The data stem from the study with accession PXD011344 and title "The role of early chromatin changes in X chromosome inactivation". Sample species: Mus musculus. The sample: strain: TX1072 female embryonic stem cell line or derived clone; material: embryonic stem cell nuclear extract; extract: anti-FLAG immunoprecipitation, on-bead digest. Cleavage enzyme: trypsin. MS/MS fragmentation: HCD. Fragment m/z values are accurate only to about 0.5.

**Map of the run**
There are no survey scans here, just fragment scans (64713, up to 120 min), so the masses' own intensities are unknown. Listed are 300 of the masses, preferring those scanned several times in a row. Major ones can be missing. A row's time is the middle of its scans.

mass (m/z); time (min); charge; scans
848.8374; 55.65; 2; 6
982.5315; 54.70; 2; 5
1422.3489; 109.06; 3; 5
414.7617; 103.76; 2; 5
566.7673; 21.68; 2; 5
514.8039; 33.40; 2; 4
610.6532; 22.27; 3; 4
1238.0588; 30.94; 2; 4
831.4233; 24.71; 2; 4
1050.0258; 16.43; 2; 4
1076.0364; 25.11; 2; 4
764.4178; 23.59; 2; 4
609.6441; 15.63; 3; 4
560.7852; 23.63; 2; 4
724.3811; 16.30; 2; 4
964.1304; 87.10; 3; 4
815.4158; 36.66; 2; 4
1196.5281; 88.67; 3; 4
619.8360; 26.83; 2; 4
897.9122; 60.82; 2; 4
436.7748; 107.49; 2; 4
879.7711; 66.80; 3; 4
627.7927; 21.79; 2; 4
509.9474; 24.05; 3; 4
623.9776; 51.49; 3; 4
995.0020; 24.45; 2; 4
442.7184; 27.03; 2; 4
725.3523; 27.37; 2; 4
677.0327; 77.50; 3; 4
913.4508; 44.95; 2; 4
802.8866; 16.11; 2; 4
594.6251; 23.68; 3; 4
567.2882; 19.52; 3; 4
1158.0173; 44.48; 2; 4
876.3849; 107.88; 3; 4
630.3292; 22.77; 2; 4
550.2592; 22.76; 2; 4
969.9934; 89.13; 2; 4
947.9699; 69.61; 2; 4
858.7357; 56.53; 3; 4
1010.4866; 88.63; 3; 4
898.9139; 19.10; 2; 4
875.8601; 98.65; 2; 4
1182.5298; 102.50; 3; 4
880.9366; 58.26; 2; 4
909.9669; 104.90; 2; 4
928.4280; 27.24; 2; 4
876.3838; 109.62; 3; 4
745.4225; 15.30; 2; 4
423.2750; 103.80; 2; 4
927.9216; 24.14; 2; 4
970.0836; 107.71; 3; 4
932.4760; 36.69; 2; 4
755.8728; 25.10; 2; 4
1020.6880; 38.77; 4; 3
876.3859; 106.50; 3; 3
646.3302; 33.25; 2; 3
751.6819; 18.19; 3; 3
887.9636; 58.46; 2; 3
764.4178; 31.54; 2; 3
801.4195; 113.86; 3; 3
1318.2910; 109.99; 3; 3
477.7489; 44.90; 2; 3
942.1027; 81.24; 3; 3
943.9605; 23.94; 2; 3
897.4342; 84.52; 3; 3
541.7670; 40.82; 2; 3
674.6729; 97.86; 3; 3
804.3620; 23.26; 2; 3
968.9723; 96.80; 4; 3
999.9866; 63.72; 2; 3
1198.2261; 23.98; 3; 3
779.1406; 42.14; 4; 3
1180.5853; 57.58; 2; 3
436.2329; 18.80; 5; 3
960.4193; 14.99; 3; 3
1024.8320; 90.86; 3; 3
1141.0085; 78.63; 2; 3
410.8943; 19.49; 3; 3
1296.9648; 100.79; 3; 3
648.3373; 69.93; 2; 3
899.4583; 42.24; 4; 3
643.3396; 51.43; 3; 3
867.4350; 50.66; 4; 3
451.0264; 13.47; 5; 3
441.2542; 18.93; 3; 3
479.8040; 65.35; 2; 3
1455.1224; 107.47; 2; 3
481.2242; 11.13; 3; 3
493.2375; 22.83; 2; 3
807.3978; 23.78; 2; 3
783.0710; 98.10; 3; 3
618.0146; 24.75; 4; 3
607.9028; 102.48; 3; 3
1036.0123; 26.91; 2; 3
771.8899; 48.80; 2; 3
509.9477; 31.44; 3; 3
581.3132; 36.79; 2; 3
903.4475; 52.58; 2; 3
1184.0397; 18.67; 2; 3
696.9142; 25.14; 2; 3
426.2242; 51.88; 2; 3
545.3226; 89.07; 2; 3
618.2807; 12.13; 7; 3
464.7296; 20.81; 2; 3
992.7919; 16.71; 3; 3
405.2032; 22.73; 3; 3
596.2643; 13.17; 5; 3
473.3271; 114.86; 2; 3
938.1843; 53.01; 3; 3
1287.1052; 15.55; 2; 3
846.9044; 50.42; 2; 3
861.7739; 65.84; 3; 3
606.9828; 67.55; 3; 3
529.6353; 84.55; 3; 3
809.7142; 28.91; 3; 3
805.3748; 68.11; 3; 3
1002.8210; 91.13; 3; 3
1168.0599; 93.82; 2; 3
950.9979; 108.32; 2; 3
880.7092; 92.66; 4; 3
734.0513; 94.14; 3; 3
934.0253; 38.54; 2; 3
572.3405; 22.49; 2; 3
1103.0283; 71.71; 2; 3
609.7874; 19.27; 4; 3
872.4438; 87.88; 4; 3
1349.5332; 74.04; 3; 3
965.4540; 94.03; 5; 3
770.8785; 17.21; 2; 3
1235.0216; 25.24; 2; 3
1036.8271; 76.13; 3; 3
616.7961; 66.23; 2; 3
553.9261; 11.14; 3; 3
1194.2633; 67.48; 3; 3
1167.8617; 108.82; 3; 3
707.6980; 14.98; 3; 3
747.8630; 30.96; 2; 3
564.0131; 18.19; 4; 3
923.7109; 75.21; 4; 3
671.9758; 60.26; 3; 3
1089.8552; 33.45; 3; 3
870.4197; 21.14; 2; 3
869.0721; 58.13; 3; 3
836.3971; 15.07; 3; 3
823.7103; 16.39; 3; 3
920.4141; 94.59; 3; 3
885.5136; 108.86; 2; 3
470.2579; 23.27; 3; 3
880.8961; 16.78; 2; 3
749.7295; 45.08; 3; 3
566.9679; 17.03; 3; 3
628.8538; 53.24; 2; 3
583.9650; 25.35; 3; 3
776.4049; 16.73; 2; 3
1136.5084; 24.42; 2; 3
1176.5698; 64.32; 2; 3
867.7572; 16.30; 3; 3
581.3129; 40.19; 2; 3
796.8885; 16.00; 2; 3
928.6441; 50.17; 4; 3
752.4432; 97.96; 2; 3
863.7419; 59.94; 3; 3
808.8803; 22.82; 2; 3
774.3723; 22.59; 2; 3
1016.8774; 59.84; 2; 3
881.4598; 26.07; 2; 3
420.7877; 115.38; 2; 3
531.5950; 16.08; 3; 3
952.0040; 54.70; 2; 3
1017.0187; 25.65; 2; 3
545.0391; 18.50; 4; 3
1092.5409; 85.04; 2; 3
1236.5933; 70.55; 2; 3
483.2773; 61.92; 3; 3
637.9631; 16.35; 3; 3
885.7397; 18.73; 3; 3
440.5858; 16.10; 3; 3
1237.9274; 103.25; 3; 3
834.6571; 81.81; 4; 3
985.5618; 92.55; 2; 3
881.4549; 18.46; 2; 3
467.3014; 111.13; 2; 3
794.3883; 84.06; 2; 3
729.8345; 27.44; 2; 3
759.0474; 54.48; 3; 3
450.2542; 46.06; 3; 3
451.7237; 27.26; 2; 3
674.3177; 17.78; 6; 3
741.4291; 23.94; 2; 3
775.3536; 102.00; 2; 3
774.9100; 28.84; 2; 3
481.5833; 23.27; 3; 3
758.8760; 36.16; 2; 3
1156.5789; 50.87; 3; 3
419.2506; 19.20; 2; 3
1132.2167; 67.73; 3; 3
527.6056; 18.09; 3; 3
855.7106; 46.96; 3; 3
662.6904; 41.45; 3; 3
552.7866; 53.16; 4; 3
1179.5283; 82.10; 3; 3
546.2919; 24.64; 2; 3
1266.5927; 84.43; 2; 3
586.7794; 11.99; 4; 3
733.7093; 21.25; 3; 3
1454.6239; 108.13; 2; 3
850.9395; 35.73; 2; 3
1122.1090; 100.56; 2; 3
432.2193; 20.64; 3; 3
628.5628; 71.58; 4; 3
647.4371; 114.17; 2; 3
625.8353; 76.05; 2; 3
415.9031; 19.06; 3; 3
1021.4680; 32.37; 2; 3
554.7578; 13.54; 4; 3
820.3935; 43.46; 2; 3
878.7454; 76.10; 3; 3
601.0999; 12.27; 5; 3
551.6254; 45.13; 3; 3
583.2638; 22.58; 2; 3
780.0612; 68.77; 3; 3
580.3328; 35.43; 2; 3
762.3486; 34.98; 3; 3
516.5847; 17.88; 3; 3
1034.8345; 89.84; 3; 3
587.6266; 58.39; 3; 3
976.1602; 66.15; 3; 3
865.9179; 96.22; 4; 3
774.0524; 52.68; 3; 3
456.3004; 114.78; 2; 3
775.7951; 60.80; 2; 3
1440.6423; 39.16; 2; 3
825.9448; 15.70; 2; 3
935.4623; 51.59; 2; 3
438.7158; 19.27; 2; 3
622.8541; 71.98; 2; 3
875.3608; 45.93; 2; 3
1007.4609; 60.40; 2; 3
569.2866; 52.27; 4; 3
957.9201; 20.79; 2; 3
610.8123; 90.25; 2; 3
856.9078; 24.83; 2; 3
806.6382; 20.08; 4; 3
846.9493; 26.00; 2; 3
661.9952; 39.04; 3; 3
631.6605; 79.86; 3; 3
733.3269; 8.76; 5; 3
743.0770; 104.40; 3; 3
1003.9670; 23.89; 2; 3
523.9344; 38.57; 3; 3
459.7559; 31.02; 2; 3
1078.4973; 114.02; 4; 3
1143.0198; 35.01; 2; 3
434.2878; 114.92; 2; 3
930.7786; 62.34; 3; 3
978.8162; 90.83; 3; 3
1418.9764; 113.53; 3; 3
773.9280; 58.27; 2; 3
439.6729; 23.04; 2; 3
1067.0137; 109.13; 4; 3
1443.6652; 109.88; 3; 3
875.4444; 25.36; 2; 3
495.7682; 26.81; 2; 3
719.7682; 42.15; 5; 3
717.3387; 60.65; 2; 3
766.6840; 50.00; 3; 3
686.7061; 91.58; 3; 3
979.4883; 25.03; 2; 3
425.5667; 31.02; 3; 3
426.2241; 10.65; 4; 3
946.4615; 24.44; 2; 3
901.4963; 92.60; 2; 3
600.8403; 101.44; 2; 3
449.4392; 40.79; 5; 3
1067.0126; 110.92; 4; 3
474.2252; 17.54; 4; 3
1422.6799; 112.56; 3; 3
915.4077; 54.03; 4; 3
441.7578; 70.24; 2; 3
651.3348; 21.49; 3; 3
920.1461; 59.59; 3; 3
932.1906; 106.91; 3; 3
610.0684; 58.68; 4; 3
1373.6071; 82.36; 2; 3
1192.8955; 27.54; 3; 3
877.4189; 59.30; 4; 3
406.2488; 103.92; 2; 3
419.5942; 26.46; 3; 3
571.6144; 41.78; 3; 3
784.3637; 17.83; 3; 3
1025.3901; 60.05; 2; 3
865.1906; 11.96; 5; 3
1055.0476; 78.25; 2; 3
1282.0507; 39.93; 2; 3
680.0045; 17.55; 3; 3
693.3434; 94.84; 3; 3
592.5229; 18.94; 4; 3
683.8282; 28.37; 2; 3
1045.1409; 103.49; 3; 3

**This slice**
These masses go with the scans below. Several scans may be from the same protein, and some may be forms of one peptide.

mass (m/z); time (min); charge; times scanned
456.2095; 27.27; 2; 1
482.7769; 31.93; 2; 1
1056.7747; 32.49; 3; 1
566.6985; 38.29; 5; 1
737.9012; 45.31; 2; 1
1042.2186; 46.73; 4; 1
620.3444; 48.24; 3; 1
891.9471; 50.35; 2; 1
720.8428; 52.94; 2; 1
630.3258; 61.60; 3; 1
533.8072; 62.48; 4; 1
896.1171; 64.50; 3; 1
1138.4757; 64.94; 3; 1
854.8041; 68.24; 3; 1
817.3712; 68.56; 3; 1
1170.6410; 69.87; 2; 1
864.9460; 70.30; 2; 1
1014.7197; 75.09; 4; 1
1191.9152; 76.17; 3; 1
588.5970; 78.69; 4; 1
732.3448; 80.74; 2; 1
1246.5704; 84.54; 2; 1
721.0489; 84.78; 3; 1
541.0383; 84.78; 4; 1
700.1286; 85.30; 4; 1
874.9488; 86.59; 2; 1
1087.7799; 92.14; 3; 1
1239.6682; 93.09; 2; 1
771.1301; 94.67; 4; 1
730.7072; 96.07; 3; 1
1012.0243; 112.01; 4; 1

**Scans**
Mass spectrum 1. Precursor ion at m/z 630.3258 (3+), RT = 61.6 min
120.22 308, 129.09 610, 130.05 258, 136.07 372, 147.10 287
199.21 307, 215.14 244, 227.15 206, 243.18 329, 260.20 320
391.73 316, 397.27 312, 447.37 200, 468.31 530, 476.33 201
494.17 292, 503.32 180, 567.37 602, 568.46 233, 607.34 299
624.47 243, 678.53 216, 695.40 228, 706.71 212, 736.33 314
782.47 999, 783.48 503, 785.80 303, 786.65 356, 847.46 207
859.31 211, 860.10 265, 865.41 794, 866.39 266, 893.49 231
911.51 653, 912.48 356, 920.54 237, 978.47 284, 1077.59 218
Peak identities: 782.47 y7; 865.41 b7; 911.51 y8; 129.09 y1-18; 567.37 y5; 468.31 y4; 783.48 y7+i; 136.07 immonium Y; 912.48 y8+i; 243.18 y2-17; 260.20 y2; 391.73 y7(2+); 736.33 b6; 397.27 y3; 199.21 y3(2+); 607.34 b5; 494.17 b4; 147.10 y1; 978.47 b8; 866.39 b7+i; 624.47 p-18(3+); 568.46 y5+i; 695.40 y6; 847.46 b7-18; 447.37 y8-18(2+)
Putative peptide: SDKYIEELESQVAHLK
ID confidence: very strong
Other contenders: none found
Protein: ORC ubiquitin ligase 1 (Obi1, Q8K2Y0)

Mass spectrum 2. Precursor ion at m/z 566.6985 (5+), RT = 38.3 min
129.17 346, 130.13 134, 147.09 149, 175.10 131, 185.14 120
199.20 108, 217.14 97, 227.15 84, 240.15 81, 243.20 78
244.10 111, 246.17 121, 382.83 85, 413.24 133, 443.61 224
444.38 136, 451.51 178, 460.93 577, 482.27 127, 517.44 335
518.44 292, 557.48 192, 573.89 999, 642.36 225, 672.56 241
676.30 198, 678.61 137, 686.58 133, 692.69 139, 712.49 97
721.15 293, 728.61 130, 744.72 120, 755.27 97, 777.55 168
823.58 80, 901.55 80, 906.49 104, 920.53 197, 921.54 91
Peak identities: 460.93 y8(2+); 721.15 b13(2+); 642.36 b6; 676.30 y6; 920.53 y8; 777.55 b14(2+); 692.69 y18(3+); 175.10 y1; 482.27 y4; 246.17 y2; 921.54 y8+i; 240.15 b2-18; 823.58 y7
Putative peptide: KEIAAELGEKNQELIQDPFGHHVAR
ID confidence: very strong
Other contenders: none found
Protein: Nucleolar protein 9 (Nop9, Q8BMC4)

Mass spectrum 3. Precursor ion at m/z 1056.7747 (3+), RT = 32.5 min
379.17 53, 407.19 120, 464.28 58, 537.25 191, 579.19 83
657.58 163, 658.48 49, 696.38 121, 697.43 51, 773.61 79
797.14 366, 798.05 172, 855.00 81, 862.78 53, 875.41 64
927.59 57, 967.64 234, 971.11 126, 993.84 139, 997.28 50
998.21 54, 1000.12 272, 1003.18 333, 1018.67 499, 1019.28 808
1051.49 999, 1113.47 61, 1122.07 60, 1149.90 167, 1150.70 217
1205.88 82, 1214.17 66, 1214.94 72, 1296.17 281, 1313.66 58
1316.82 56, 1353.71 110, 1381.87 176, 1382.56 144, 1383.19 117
Peak identities: 1018.67 y29(3+); 797.14 y14(2+); 1000.12 y18(2+); 537.25 y4; 1381.87 y26(2+); 1149.90 y22(2+); 407.19 b4; 579.19 b6; 1214.17 y23(2+); 1113.47 b11; 927.59 b9; 1316.82 b26(2+); 862.78 b17(2+); 379.17 a4; 997.28 b20(2+)
Putative peptide: DGPHGDYQGGEGPGHDFRGGDFSSSDFQSR
ID confidence: strong
Other contenders: none found
Protein: RNA binding motif protein 6 (Rbm6, S4R1W5)

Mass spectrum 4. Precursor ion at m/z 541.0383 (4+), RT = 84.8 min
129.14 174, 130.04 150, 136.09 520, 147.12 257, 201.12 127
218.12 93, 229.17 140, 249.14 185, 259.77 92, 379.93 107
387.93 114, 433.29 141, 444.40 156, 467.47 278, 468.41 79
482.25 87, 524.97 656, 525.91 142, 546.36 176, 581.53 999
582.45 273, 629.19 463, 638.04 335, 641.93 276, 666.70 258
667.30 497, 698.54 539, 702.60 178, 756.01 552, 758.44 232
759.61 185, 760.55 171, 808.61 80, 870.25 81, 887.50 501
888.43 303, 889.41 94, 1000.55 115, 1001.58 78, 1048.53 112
Peak identities: 581.53 y10(2+); 524.97 y9(2+); 136.09 immonium Y; 887.50 b7; 629.19 y16(3+); 638.04 y11(2+); 888.43 b7+i; 467.47 y8(2+); 147.12 y1; 758.44 b6; 249.14 a2; 702.60 y12(2+); 546.36 b4; 129.14 y1-18; 444.40 b7(2+); 433.29 b3; 201.12 y2-17; 1000.55 b8; 387.93 y10(3+); 1048.53 y9; 379.93 b6(2+); 218.12 y2; 808.61 y14(2+); 1001.58 b8+i
Putative peptide: YLRIPDEIIDMVREEAAK
ID confidence: very strong
Other contenders: none found
Protein: U6 snRNA-associated Sm-like protein LSm4 (Lsm4, Q9QXA5)

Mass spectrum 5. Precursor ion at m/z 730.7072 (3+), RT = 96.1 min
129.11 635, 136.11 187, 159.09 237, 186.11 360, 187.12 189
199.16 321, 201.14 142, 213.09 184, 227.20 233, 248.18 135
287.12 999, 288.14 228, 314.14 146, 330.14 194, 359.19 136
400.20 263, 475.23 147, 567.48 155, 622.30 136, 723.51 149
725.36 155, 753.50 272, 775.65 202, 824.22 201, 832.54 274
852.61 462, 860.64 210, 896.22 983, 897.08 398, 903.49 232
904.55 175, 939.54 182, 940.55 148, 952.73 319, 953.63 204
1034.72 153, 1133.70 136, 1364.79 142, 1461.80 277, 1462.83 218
Peak identities: 287.12 b2; 896.22 y16(2+); 129.11 y1-18; 852.61 y15(2+); 952.73 y17(2+); 1461.80 y12; 753.50 y6; 400.20 b3; 159.09 immonium W; 1462.83 y12+i; 824.22 y14(2+); 939.54 y7; 475.23 y4; 1364.79 y11; 359.19 y3-17; 248.18 y2
Putative peptide: (+42.01)-MLLSGGKPPAQEWFMVQTK
ID confidence: very strong
Other contenders: none found
Protein: Protein NYNRIN (Nynrin, Q5DTZ0)

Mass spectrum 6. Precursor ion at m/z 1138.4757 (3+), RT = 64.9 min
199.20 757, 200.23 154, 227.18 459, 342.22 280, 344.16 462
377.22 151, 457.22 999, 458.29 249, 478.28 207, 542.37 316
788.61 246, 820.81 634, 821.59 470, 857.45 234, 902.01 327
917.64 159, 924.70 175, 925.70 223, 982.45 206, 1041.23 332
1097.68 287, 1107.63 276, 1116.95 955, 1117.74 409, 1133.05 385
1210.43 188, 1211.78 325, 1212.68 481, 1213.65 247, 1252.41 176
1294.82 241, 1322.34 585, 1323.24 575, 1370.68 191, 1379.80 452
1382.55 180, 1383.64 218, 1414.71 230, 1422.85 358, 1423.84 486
Peak identities: 457.22 b4; 199.20 a2; 1322.34 y24(2+) or b25(2+); 227.18 b2; 1422.85 y26(2+); 1211.78 y22(2+); 542.37 a5; 342.22 b3; 1107.63 y9; 458.29 b4+i; 857.45 y7; 478.28 y4; 1210.43 y10; 1382.55 y12; 924.70 y17(2+); 377.22 y3
Putative peptide: LLDDISNGYDDTEDGGHTLGDCSYSYETTEK
ID confidence: strong
Other contenders: none found
Protein: Microtubule-associated protein 1B (Map1b, P14873)

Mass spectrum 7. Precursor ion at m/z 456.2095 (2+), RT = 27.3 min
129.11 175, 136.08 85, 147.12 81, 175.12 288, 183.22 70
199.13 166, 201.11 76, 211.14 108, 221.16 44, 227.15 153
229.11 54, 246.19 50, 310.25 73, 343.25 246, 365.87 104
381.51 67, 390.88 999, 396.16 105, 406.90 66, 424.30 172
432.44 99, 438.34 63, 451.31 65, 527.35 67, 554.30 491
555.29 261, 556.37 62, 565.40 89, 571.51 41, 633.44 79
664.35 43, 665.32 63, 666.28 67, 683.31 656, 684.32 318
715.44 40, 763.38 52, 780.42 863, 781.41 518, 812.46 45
Peak identities: 390.88 y6(2+); 780.42 y6; 683.31 y5; 781.41 y6+i; 554.30 y4; 684.32 y5+i; 175.12 y1; 211.14 b2-18; 136.08 immonium Y; 201.11 a2; 666.28 y5-17; 451.31 y3; 665.32 y5-18; 229.11 b2; 763.38 y6-17
Putative peptide: MPECYIR
ID confidence: very strong
Other contenders: none found
Protein: U6 snRNA-associated Sm-like protein LSm4 (Lsm4, Q9QXA5)

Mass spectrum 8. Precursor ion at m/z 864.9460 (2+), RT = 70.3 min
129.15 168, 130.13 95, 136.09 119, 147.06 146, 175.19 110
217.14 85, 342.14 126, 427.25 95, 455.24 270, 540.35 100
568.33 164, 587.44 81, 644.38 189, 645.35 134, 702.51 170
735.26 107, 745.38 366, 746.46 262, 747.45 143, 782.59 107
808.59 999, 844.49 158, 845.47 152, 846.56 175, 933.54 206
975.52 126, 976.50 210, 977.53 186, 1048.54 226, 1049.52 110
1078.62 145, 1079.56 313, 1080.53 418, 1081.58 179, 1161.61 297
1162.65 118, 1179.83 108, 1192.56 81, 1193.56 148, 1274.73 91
Compared with scan 4, this peptide measures about 432.25 Da lighter. Recurring here: scan 4's y1, y9, y12(2+) and y14(2+). Shifted by that mass: that scan's b7 to 455.24 (b4 here), b8 to 568.33 (b5 here).
Peak identities: 808.59 y14(2+); 1161.61 y10; 455.24 b4; 1048.54 y9; 933.54 y8; 702.51 y12(2+); 129.15 y1-18; 568.33 b5; 147.06 y1; 1162.65 y10+i; 1049.52 y9+i; 540.35 a5; 427.25 a4; 1274.73 y11
Putative peptide: IPDEIIDMVREEAAK
ID confidence: very strong
Other contenders: none found
Protein: U6 snRNA-associated Sm-like protein LSm4 (Lsm4, Q9QXA5)

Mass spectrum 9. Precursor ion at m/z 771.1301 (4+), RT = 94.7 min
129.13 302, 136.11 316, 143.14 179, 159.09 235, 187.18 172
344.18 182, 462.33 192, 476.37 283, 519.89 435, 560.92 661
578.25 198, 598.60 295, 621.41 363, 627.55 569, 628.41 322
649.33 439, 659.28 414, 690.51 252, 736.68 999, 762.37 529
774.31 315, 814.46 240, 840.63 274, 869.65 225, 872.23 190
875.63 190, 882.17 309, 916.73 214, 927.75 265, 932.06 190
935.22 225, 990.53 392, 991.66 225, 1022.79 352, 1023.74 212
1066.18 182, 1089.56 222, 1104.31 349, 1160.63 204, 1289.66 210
Peak identities: 736.68 b20(3+); 560.92 b15(3+); 627.55 b17(3+); 762.37 y8; 649.33 y7; 519.89 b10(2+); 990.53 y10; 1022.79 y19(2+); 1104.31 b20(2+); 136.11 immonium Y; 774.31 b21(3+); 129.13 y1-18; 598.60 b16(3+); 476.37 b9(2+); 840.63 b15(2+); 690.51 b13(2+); 814.46 b8; 991.66 y10+i; 1089.56 y11; 1289.66 y13; 1160.63 b21(2+); 578.25 y6; 875.63 y9; 1066.18 y20(2+); 143.14 b2; 187.18 y2-17
Putative peptide: AARDGVEDHSPLMYHISLVDLLAACAEGK
ID confidence: strong
Other contenders: none found
Protein: Inositol 1,4,5-trisphosphate-gated calcium channel ITPR3 (Itpr3, P70227)

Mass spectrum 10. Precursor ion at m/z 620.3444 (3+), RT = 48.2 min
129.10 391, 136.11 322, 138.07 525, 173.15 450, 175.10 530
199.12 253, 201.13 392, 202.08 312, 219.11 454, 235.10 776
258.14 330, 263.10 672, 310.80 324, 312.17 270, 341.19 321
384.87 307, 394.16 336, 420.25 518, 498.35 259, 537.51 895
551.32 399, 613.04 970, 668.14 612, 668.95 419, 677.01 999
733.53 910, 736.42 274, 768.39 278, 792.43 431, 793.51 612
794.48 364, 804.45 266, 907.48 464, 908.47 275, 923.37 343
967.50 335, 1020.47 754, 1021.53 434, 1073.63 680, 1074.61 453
Peak identities: 733.53 y6; 537.51 y10(2+); 1073.63 y10; 175.10 y1; 1074.61 y10+i; 792.43 y15(2+); 310.80 y5(2+); 768.39 b8-18; 804.45 y7
Putative peptide: TSSLQVGLPTAAIPHNPR
ID confidence: strong
Other contenders: none found
Protein: Flap endonuclease GEN homolog 1 (Gen1, Q8BMI4)

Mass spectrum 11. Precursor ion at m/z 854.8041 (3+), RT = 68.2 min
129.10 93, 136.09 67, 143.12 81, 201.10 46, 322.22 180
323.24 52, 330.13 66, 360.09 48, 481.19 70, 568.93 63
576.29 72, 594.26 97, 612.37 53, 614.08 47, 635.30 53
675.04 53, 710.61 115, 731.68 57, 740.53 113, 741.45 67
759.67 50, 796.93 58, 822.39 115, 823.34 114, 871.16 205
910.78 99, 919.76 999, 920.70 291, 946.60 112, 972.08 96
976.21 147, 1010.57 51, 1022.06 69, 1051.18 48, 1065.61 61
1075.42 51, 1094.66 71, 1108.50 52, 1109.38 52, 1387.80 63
Peak identities: 919.76 y17(2+); 871.16 y16(2+); 976.21 y18(2+); 822.39 b7 or y15(2+); 910.78 y17-18(2+); 594.26 b5-18; 129.10 y1-18; 1094.66 y10; 136.09 immonium Y; 330.13 b3-18; 612.37 b5; 1108.50 y20(2+); 759.67 y7; 201.10 b2
Putative peptide: ISFYTLPPPTHTLPTHLSAEIVK
ID confidence: strong
Other contenders: none found
Protein: Guanine nucleotide-binding protein-like 3-like protein (Gnl3l, Q6PGG6)

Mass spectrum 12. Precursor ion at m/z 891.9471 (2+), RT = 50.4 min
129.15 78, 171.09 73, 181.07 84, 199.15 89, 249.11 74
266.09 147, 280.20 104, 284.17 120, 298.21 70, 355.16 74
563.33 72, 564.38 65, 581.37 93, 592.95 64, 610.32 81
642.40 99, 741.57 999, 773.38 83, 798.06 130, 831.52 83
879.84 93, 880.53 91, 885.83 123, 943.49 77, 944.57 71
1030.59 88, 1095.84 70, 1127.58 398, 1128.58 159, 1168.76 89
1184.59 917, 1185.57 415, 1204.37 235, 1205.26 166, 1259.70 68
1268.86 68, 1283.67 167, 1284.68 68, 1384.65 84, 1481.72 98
Peak identities: 741.57 y15(2+); 1184.59 y12; 1185.57 y12+i; 1127.58 y11; 1283.67 y13; 1128.58 y11+i; 798.06 y16(2+); 284.17 b3-18; 642.40 y13(2+); 1481.72 y15; 581.37 b6-18; 1030.59 y10; 1384.65 y14; 773.38 y7; 610.32 y6; 943.49 y9; 171.09 b2-18; 1284.68 y13+i; 592.95 y12(2+)
Putative peptide: TSLPTVGPSGLYSSSSSR
ID confidence: very strong
Other contenders: none found
Protein: Activating transcription factor 7-interacting protein 1 (Atf7ip, Q7TT18)

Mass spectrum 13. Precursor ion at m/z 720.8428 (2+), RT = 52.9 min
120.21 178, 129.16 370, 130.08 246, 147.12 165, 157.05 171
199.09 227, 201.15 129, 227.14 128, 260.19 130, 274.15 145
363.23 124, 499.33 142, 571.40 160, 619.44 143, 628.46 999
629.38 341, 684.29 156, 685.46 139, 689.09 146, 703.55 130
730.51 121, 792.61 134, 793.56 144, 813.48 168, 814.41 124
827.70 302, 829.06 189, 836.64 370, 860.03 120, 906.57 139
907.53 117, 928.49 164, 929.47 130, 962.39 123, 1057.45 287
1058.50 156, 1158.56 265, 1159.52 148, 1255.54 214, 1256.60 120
Peak identities: 628.46 y11(2+); 129.16 y1-18; 1057.45 y9; 1158.56 y10; 1255.54 y11; 120.21 immonium F; 157.05 a2; 813.48 y7; 147.12 y1; 928.49 y8; 571.40 y5; 684.29 y6; 1058.50 y9+i; 1159.52 y10+i; 619.44 y11-18(2+); 363.23 y3-18; 1256.60 y11+i
Putative peptide: LAPTEDELSCFSK via the M+1 peak
ID confidence: very strong
Other contenders: none found
Protein: Activating transcription factor 7-interacting protein 1 (Atf7ip, Q7TT18)

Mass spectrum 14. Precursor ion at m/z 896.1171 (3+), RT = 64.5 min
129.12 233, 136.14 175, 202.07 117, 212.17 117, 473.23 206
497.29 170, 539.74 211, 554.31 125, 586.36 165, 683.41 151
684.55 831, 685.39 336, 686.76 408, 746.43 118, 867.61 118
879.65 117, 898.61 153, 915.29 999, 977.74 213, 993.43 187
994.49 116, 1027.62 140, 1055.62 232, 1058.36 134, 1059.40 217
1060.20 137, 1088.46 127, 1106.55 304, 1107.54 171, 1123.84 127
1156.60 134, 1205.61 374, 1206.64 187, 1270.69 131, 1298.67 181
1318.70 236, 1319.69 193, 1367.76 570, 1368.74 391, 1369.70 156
Peak identities: 684.55 y11(2+); 1367.76 y11; 1368.74 y11+i; 1205.61 b10; 685.39 y5; 1106.55 b9; 1318.70 b11; 129.12 y1-18; 473.23 y3; 1319.69 b11+i; 1206.64 b10+i; 993.43 b8; 136.14 immonium Y; 1107.54 b9+i; 497.29 b8(2+); 586.36 y4; 898.61 y7; 1027.62 y8; 1156.60 y9; 1270.69 y10; 1088.46 b9-18; 202.07 b2; 994.49 b8+i
Putative peptide: NSEEQYNKIVIPNEENVVIYYK via the M+1 peak
ID confidence: moderate
Other contenders: NSEEQ(+0.98)YNKIVIPNEENVVIYYK (very weak); NSEEQYNKIVIPN(+0.98)EENVVIYYK (very weak)
Protein: Exosome RNA helicase MTR4 (Mtrex, Q9CZU3), if the peptide is right

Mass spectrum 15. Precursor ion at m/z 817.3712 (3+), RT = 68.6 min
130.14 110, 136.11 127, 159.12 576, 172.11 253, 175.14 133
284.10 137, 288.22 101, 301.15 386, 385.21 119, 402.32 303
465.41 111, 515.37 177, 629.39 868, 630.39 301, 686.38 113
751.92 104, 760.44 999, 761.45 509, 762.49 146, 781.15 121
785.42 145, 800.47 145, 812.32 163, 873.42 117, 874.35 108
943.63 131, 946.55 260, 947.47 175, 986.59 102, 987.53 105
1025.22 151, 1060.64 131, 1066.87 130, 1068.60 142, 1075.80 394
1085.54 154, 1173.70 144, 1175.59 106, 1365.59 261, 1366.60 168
Peak identities: 760.44 y6; 629.39 y5; 159.12 immonium W; 761.45 y6+i; 1075.80 y18(2+); 301.15 b3; 402.32 y3; 630.39 y5+i; 1365.59 y11; 946.55 y7; 172.11 b2; 515.37 y4; 947.47 y7+i; 1366.60 y11+i; 1085.54 b10; 1025.22 y17(2+) or b18(2+); 284.10 b3-17; 175.14 y1; 1060.64 y8; 943.63 y16(2+); 136.11 immonium Y; 385.21 b4-17 or y3-17; 873.42 b8; 1175.59 y9; 986.59 b9; 288.22 y2
Putative peptide: NGETYNGHLVSCDNWMNINLR
ID confidence: very strong
Other contenders: none found
Protein: U6 snRNA-associated Sm-like protein LSm4 (Lsm4, Q9QXA5)

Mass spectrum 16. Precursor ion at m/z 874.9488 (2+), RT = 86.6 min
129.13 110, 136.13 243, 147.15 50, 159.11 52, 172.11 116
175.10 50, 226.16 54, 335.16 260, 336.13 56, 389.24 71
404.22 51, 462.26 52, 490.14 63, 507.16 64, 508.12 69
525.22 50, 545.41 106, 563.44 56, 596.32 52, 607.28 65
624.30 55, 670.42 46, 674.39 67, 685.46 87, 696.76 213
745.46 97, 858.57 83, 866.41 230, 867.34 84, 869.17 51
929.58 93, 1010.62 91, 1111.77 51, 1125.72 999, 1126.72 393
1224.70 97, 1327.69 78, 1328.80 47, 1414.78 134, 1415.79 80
Peak identities: 1125.72 y11; 1126.72 y11+i; 335.16 b3; 136.13 immonium Y; 1414.78 y14; 172.11 b2; 129.13 y1-18; 545.41 y5; 745.46 y7; 1224.70 y12; 929.58 y9; 1010.62 y10-18; 858.57 y8; 1415.79 y14+i; 1327.69 y13; 508.12 b5-17; 674.39 y6; 607.28 b6-17; 507.16 b5-18; 563.44 y11(2+); 624.30 b6; 596.32 a6; 404.22 b4-18; 147.15 y1; 525.22 b5; 1328.80 y13+i
Putative peptide: NGYSCVPVALAEGLDIK
ID confidence: very strong
Other contenders: none found
Protein: Lysine-specific histone demethylase 1A (Kdm1a, Q6ZQ88)

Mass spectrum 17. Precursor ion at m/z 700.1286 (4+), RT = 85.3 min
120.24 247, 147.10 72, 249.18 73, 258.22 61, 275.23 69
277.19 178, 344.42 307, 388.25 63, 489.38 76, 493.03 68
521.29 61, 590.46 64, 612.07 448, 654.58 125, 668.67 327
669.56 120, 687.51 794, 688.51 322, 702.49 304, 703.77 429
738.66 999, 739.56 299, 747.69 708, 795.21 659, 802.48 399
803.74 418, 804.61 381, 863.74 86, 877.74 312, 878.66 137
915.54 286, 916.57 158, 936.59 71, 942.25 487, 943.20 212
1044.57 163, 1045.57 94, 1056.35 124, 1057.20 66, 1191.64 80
Peak identities: 738.66 b14-18(2+); 687.51 y6; 747.69 b14(2+); 795.21 b15-18(2+); 942.25 b17(2+); 612.07 b11(2+); 703.77 b13(2+); 802.48 y7; 668.67 b12(2+); 688.51 y6+i; 877.74 b16(2+); 344.42 y6(2+); 702.49 b6; 915.54 y8; 120.24 immonium F; 1044.57 y9; 916.57 y8+i; 1056.35 b19(2+); 1045.57 y9+i; 1191.64 y10; 489.38 y4; 147.10 y1; 936.59 b8; 275.23 y2; 590.46 y5; 388.25 y3; 258.22 y2-17
Putative peptide: YRLVAVPHGNDIASLFELDPTTLQK
ID confidence: very strong
Other contenders: none found
Protein: Inositol 1,4,5-trisphosphate-gated calcium channel ITPR3 (Itpr3, P70227)

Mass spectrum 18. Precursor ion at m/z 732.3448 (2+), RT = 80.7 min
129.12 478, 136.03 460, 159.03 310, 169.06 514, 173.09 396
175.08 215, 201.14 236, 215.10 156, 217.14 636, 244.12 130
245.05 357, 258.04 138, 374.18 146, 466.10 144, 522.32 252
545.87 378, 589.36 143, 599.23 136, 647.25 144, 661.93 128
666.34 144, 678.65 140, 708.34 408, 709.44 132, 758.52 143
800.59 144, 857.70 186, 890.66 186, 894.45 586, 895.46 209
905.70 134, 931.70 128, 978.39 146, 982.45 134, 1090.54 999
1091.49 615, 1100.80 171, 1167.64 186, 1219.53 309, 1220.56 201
Peak identities: 1090.54 y8; 217.14 a2; 1091.49 y8+i; 894.45 y6; 708.34 y5; 545.87 y8(2+); 245.05 b2; 159.03 immonium W; 1219.53 y9; 522.32 y4; 175.08 y1; 895.46 y6+i; 1220.56 y9+i; 374.18 b3; 709.44 y5+i; 244.12 y2-18
Putative peptide: LMEPVWWEMSR
ID confidence: very strong
Other contenders: none found
Protein: Protein NYNRIN (Nynrin, Q5DTZ0)

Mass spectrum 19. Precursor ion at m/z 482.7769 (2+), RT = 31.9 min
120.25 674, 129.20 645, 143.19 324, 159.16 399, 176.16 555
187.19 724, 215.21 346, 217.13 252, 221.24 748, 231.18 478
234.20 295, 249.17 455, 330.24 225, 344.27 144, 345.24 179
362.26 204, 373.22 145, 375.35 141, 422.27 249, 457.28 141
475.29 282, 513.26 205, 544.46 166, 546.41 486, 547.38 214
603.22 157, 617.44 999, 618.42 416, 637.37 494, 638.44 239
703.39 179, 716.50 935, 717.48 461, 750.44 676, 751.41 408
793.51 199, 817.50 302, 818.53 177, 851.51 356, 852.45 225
Peak identities: 617.44 y6; 716.50 y7; 221.24 a2; 129.20 y1-18; 546.41 y5; 231.18 b2-18; 717.48 y7+i; 249.17 b2; 618.42 y6+i; 817.50 y8; 234.20 y2; 475.29 y4; 217.13 y2-17; 330.24 b3-18; 547.38 y5+i; 362.26 y3; 345.24 y3-17; 818.53 b8; 344.27 y3-18; 457.28 y4-18
Putative peptide: FTVAALQSK
ID confidence: very strong
Other contenders: none found
Protein: ORC ubiquitin ligase 1 (Obi1, Q8K2Y0)

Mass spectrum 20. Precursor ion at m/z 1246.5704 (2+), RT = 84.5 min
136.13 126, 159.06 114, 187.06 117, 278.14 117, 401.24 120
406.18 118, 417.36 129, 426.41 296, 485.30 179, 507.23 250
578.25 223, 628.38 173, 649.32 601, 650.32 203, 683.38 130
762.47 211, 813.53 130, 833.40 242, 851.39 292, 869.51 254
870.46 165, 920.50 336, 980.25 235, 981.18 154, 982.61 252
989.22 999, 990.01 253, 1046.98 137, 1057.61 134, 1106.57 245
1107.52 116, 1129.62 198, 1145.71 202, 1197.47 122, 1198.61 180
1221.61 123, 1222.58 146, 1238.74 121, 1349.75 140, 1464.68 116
Peak identities: 989.22 y19(2+); 649.32 y6; 920.50 y9; 507.23 y4; 1106.57 y10; 833.40 y8; 578.25 y5; 762.47 y7; 650.32 y6+i; 1349.75 y12; 1221.61 y11; 401.24 b4; 406.18 y3; 187.06 b2; 278.14 y2; 1464.68 y13; 1107.52 y10+i
Putative peptide: GELTDPTGSGLDQDWSAIAATQCR
ID confidence: very strong
Other contenders: none found
Protein: Inositol 1,4,5-trisphosphate-gated calcium channel ITPR3 (Itpr3, P70227)

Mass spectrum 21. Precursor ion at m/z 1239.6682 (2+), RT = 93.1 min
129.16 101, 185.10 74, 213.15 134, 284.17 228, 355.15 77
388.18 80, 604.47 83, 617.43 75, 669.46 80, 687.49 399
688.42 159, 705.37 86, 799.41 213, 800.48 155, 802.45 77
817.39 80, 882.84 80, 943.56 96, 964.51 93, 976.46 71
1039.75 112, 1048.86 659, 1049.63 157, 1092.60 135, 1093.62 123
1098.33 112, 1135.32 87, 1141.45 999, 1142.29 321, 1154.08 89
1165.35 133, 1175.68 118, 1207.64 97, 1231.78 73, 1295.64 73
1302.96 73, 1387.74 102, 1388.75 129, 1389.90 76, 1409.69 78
Relative to scan 17, the neutral mass is about 319.16 Da lighter. Recurring here: scan 17's y3, y6 and y7. Moved by the same mass: that scan's b8 to 617.43 (b6 here).
Peak identities: 1048.86 y19(2+); 687.49 y6; 284.17 b3; 688.42 y6+i; 213.15 b2; 1039.75 y19-18(2+); 1098.33 y20(2+); 129.16 y1-18; 388.18 y3; 669.46 y6-18; 802.45 y7; 355.15 a4; 617.43 b6; 185.10 a2
Putative peptide: LVAVPHGNDIASLFELDPTTLQK
ID confidence: strong
Other contenders: none found
Protein: Inositol 1,4,5-trisphosphate-gated calcium channel ITPR3 (Itpr3, P70227)

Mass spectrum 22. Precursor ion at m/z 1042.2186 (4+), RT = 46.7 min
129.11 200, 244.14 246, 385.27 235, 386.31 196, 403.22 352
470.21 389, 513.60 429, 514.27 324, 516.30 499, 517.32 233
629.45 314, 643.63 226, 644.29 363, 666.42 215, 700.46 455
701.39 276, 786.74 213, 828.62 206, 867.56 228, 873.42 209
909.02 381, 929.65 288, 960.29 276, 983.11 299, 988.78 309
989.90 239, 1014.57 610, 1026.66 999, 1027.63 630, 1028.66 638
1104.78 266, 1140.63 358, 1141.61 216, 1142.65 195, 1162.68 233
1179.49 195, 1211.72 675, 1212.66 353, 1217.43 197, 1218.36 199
Peak identities: 1026.66 y9; 1027.63 y9+i; 516.30 y4; 700.46 y6; 1140.63 y10; 403.22 y3; 629.45 y5; 929.65 y8; 244.14 b2; 385.27 y3-18; 517.32 y4+i; 1141.61 y10+i; 873.42 b8; 828.62 y7; 129.11 y1-18; 1217.43 b11
Putative peptide: DQSNKQGDETNSVGEEGTATQDTSSQDSENPTQALLQQK
ID confidence: strong
Other contenders: none found
Protein: Protein NYNRIN (Nynrin, Q5DTZ0)

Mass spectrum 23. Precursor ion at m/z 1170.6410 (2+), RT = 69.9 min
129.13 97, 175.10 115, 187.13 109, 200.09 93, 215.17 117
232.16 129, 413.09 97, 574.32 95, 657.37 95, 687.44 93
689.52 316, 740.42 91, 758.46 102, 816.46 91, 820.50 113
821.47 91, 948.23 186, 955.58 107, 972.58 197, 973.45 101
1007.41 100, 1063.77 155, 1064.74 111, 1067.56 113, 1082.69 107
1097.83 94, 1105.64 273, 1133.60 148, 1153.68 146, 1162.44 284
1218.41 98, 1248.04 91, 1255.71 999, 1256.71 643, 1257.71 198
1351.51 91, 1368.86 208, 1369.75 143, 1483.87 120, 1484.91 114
Peak identities: 1255.71 y11; 1256.71 y11+i; 1368.86 y12; 972.58 b9; 1063.77 y19(2+); 1369.75 y12+i; 232.16 y2; 1483.87 y13; 215.17 b2; 175.10 y1; 1484.91 y13+i; 1067.56 b10-18; 187.13 a2; 955.58 b9-17; 758.46 b7; 973.45 b9+i; 1007.41 y18(2+); 574.32 y5; 657.37 b6; 687.44 y6; 816.46 y7; 740.42 b7-18
Putative peptide: TILSNQTVDIPENVEITLKGR
ID confidence: very strong
Other contenders: none found
Protein: Large ribosomal subunit protein uL6 (Rpl9, P51410)

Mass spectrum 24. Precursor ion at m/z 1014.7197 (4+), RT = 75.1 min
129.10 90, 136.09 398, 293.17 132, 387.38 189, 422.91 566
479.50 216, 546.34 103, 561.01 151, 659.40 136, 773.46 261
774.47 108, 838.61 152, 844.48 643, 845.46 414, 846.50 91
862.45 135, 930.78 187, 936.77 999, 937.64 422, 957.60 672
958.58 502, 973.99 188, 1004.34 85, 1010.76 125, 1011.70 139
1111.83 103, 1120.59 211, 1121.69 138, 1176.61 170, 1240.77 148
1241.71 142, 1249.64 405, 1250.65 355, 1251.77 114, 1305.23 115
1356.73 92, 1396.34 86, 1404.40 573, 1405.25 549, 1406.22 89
Peak identities: 936.77 y23(3+); 957.60 b8; 844.48 b7; 1404.40 y23(2+); 422.91 b7(2+); 958.58 b8+i; 845.46 b7+i; 1249.64 b10; 136.09 immonium Y; 1250.65 b10+i; 773.46 b6; 479.50 b8(2+); 1120.59 b9; 387.38 b6(2+); 838.61 y14(2+); 561.01 b9(2+); 1240.77 y20(2+); 1121.69 b9+i; 659.40 b5; 862.45 y7; 1305.23 y21(2+); 774.47 b6+i; 1111.83 y18(2+); 546.34 b4; 129.10 a1 or y1-18
Putative peptide: RFEIINAIYEPTEEECEWKPDEEDEVSEELKEK
ID confidence: strong
Other contenders: none found
Protein: Nucleosome assembly protein 1-like 1 (Nap1l1, P28656)

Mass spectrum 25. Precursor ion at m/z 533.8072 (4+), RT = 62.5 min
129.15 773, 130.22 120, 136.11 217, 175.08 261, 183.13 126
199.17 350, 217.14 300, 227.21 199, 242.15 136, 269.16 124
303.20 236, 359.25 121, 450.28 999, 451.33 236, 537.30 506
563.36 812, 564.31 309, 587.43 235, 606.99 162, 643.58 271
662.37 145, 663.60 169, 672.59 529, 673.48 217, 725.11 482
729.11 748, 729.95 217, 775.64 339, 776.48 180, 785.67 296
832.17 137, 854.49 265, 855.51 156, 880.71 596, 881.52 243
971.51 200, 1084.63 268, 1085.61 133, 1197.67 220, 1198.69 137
Peak identities: 450.28 y3; 563.36 y4; 729.11 b12(2+); 880.71 y14(2+); 672.59 b11(2+); 725.11 y11(2+); 775.64 y12(2+); 564.31 y4+i; 217.14 a2; 785.67 b13(2+); 643.58 y10(2+); 175.08 y1; 451.33 y3+i; 303.20 y2; 587.43 y14(3+); 136.11 immonium Y; 227.21 b2-18; 663.60 b11-18(2+); 832.17 y13(2+)
Putative peptide: MLKPITYQRPDLLLFQR
ID confidence: very strong
Other contenders: none found
Protein: Flap endonuclease GEN homolog 1 (Gen1, Q8BMI4)

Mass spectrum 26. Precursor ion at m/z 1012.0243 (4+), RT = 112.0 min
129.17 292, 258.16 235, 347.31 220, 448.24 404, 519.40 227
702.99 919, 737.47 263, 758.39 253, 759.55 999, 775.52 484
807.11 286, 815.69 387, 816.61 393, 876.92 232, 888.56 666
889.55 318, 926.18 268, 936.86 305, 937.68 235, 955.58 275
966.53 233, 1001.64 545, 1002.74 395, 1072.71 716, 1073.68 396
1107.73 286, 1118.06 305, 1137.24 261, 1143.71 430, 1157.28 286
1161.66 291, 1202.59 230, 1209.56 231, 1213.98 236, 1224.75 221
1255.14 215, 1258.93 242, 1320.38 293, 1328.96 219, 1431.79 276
Peak identities: 759.55 b15(2+); 702.99 b14(2+); 1072.71 y10; 888.56 y8; 1001.64 y9; 775.52 y7; 1143.71 y11; 448.24 y4; 1073.68 y10+i; 1002.74 y9+i; 889.55 y8+i; 936.86 b18(2+); 129.17 y1-18; 807.11 b16-18(2+); 1431.79 y14; 758.39 y7-17; 258.16 b3; 519.40 y5; 347.31 y3; 1255.14 y24-18(2+)
Putative peptide: TGVACSVSQAQKDELILEGNDIELVSNSAALIQQATTVK via the M+1 peak
ID confidence: weak
Other contenders: TGVACSVSQAQKDELILEGN(+0.98)DIELVSNSAALIQQATTVK (very weak); TGVACSVSQAQ(+0.98)KDELILEGNDIELVSNSAALIQQATTVK (very weak)
Protein: Large ribosomal subunit protein uL6 (Rpl9, P51410), if the peptide is right

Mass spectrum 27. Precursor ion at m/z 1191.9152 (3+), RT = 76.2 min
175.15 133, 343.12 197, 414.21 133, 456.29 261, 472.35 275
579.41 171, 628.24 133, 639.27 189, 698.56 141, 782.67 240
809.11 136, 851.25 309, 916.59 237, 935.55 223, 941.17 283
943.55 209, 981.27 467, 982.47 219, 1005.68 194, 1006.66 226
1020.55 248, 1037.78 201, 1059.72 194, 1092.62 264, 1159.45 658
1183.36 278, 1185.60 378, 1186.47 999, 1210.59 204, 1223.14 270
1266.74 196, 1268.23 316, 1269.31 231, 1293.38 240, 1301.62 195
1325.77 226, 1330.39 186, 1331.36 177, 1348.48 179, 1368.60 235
Peak identities: 981.27 b17(2+); 851.25 b15(2+); 456.29 y4; 1020.55 b9-17; 1325.77 y24(2+); 1210.59 b22(2+); 1037.78 b9; 1266.74 y11-17; 1005.68 y18(2+); 698.56 y6; 175.15 y1
Putative peptide: ALDTTRHELPMQ(+0.98)AVHMEGSGQELLDDLEPALR
ID confidence: weak
Other contenders: ALDTTRHELPMQAVHMEGSGQ(+0.98)ELLDDLEPALR (very weak)
Protein: HAUS augmin-like complex subunit 8 (Haus8, Q99L00), if the peptide is right

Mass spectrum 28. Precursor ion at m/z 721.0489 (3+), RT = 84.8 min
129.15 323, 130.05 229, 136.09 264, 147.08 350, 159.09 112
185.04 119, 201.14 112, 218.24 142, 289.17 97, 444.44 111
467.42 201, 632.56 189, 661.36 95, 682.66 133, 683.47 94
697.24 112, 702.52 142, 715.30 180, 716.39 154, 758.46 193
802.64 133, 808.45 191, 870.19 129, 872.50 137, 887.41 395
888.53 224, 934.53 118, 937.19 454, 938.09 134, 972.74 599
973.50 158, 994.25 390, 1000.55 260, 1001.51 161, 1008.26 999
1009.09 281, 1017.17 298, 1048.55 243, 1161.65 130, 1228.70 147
Same neutral mass as scan 4, in a different charge state and at about the same time. The peaks in common include scan 4's b7, b7(2+), b8, y1, y2, y8(2+), y9 and y12(2+).
Peak identities: 1008.26 b17(2+); 972.74 b16(2+); 937.19 b15(2+); 887.41 b7; 147.08 y1; 129.15 y1-18; 136.09 immonium Y; 1000.55 b8; 1048.55 y9; 888.53 b7+i; 467.42 y8(2+); 758.46 b6; 715.30 p-18(3+); 1001.51 b8+i; 1228.70 b10; 702.52 y12(2+); 218.24 y2; 872.50 b14(2+); 1161.65 y10; 201.14 y2-17; 444.44 b7(2+); 289.17 y3
Putative peptide: YLRIPDEIIDMVREEAAK
ID confidence: very strong
Other contenders: none found
Protein: U6 snRNA-associated Sm-like protein LSm4 (Lsm4, Q9QXA5)

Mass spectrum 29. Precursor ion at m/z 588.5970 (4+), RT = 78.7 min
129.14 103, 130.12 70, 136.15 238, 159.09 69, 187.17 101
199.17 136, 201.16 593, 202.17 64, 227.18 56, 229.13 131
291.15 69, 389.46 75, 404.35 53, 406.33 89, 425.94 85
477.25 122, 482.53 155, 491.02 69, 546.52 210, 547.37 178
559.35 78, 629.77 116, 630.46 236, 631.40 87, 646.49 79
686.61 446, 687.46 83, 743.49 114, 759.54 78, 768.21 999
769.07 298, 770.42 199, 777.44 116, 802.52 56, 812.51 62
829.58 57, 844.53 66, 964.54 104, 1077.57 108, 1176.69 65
Peak identities: 201.16 y2-17; 630.46 y6; 546.52 b10(2+); 482.53 b9(2+); 743.49 y7; 129.14 y1-18; 631.40 y6+i; 425.94 b8(2+); 646.49 b12(2+); 559.35 y5; 844.53 y8
Putative peptide: GRKPNLLALQLSDTTLADIIAK
ID confidence: strong
Other contenders: none found
Protein: Protein NYNRIN (Nynrin, Q5DTZ0)

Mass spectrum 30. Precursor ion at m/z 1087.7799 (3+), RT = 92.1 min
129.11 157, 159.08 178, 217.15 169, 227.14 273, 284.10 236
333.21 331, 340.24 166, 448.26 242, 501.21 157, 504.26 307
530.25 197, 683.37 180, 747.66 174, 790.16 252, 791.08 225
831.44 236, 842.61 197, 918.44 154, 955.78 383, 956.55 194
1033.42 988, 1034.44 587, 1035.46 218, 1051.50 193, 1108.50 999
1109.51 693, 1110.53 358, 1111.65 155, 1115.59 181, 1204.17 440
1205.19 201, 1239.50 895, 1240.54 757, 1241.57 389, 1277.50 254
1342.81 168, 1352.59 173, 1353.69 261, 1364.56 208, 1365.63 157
Peak identities: -
Putative peptide: no reliable match

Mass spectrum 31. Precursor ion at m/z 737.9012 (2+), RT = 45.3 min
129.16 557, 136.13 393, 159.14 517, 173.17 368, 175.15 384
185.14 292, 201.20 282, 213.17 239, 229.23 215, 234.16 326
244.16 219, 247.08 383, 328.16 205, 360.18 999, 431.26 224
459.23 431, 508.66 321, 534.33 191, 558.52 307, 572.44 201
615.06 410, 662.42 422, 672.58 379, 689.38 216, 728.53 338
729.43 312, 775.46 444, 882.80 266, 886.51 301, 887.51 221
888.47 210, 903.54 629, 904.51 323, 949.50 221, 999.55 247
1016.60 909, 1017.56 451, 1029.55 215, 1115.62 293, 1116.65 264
Peak identities: 360.18 b3; 1016.60 y9; 903.54 y8; 129.16 y1-18; 1017.56 y9+i; 775.46 y7; 459.23 b4; 662.42 y6; 615.06 y11(2+); 247.08 b2; 672.58 y12(2+); 234.16 y2; 904.51 y8+i; 508.66 y9(2+); 558.52 y10(2+); 1115.62 y10; 999.55 y9-17; 431.26 a4; 572.44 b5; 534.33 y5
Putative peptide: MDLVLQLKDNASK
ID confidence: very strong
Other contenders: none found
Protein: Inositol 1,4,5-trisphosphate-gated calcium channel ITPR3 (Itpr3, P70227)

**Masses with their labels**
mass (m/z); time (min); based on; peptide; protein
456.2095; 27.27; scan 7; MPECYIR; Lsm4
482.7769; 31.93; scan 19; FTVAALQSK; Obi1
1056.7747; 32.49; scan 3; DGPHGDYQGGEGPGHDFRGGDFSSSDFQSR; Rbm6
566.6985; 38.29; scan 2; KEIAAELGEKNQELIQDPFGHHVAR; Nop9
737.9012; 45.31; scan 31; MDLVLQLKDNASK; Itpr3
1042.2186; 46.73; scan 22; DQSNKQGDETNSVGEEGTATQDTSSQDSENPTQALLQQK; Nynrin
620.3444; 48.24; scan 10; TSSLQVGLPTAAIPHNPR; Gen1
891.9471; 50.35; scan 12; TSLPTVGPSGLYSSSSSR; Atf7ip
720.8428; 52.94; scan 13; LAPTEDELSCFSK via the M+1 peak; Atf7ip
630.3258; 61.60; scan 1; SDKYIEELESQVAHLK; Obi1
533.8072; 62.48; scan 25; MLKPITYQRPDLLLFQR; Gen1
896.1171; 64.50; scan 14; NSEEQYNKIVIPNEENVVIYYK via the M+1 peak (uncertain); Mtrex, if the peptide is right
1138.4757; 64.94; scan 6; LLDDISNGYDDTEDGGHTLGDCSYSYETTEK; Map1b
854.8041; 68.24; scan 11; ISFYTLPPPTHTLPTHLSAEIVK; Gnl3l
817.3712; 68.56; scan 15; NGETYNGHLVSCDNWMNINLR; Lsm4
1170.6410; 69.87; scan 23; TILSNQTVDIPENVEITLKGR; Rpl9
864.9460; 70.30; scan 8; IPDEIIDMVREEAAK; Lsm4
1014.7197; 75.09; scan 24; RFEIINAIYEPTEEECEWKPDEEDEVSEELKEK; Nap1l1
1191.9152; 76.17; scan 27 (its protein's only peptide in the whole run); ALDTTRHELPMQ(+0.98)AVHMEGSGQELLDDLEPALR (only a guess); Haus8, if the peptide is right (rests on one peptide)
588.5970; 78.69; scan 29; GRKPNLLALQLSDTTLADIIAK; Nynrin
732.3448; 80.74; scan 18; LMEPVWWEMSR; Nynrin
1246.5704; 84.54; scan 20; GELTDPTGSGLDQDWSAIAATQCR; Itpr3
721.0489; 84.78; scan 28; YLRIPDEIIDMVREEAAK; Lsm4
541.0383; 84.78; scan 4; YLRIPDEIIDMVREEAAK; Lsm4
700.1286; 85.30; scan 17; YRLVAVPHGNDIASLFELDPTTLQK; Itpr3
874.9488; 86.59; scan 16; NGYSCVPVALAEGLDIK; Kdm1a
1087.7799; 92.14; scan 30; no label; -
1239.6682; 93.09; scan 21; LVAVPHGNDIASLFELDPTTLQK; Itpr3
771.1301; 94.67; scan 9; AARDGVEDHSPLMYHISLVDLLAACAEGK; Itpr3
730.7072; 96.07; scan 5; (+42.01)-MLLSGGKPPAQEWFMVQTK; Nynrin
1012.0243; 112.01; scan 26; TGVACSVSQAQKDELILEGNDIELVSNSAALIQQATTVK via the M+1 peak (uncertain); Rpl9, if the peptide is right

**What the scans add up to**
- Scans 1 and 19: 2 peptides of ORC ubiquitin ligase 1 (Obi1, Q8K2Y0). These scans cover residues 217-225 and 243-258 of its 722 residues.
- Scans 4, 7, 8, 15 and 28: 4 peptides of U6 snRNA-associated Sm-like protein LSm4 (Lsm4, Q9QXA5). These scans cover residues 21-41, 56-62 and 68-85 of its 137 residues.
- Scans 5, 18, 22 and 29: 4 peptides of Protein NYNRIN (Nynrin, Q5DTZ0). These scans cover residues 1-19, 287-325, 1416-1437 and 1711-1721 of its 1840 residues.
- Scans 9, 17, 20, 21 and 31: 5 peptides of Inositol 1,4,5-trisphosphate-gated calcium channel ITPR3 (Itpr3, P70227). These scans cover residues 352-376, 1351-1379, 1704-1727 and 1985-1997 of its 2670 residues.
- Scans 10 and 25: 2 peptides of Flap endonuclease GEN homolog 1 (Gen1, Q8BMI4). These scans cover residues 341-357 and 756-773 of its 908 residues.
- Scans 12 and 13: 2 peptides of Activating transcription factor 7-interacting protein 1 (Atf7ip, Q7TT18). These scans cover residues 480-492 and 921-938 of its 1306 residues.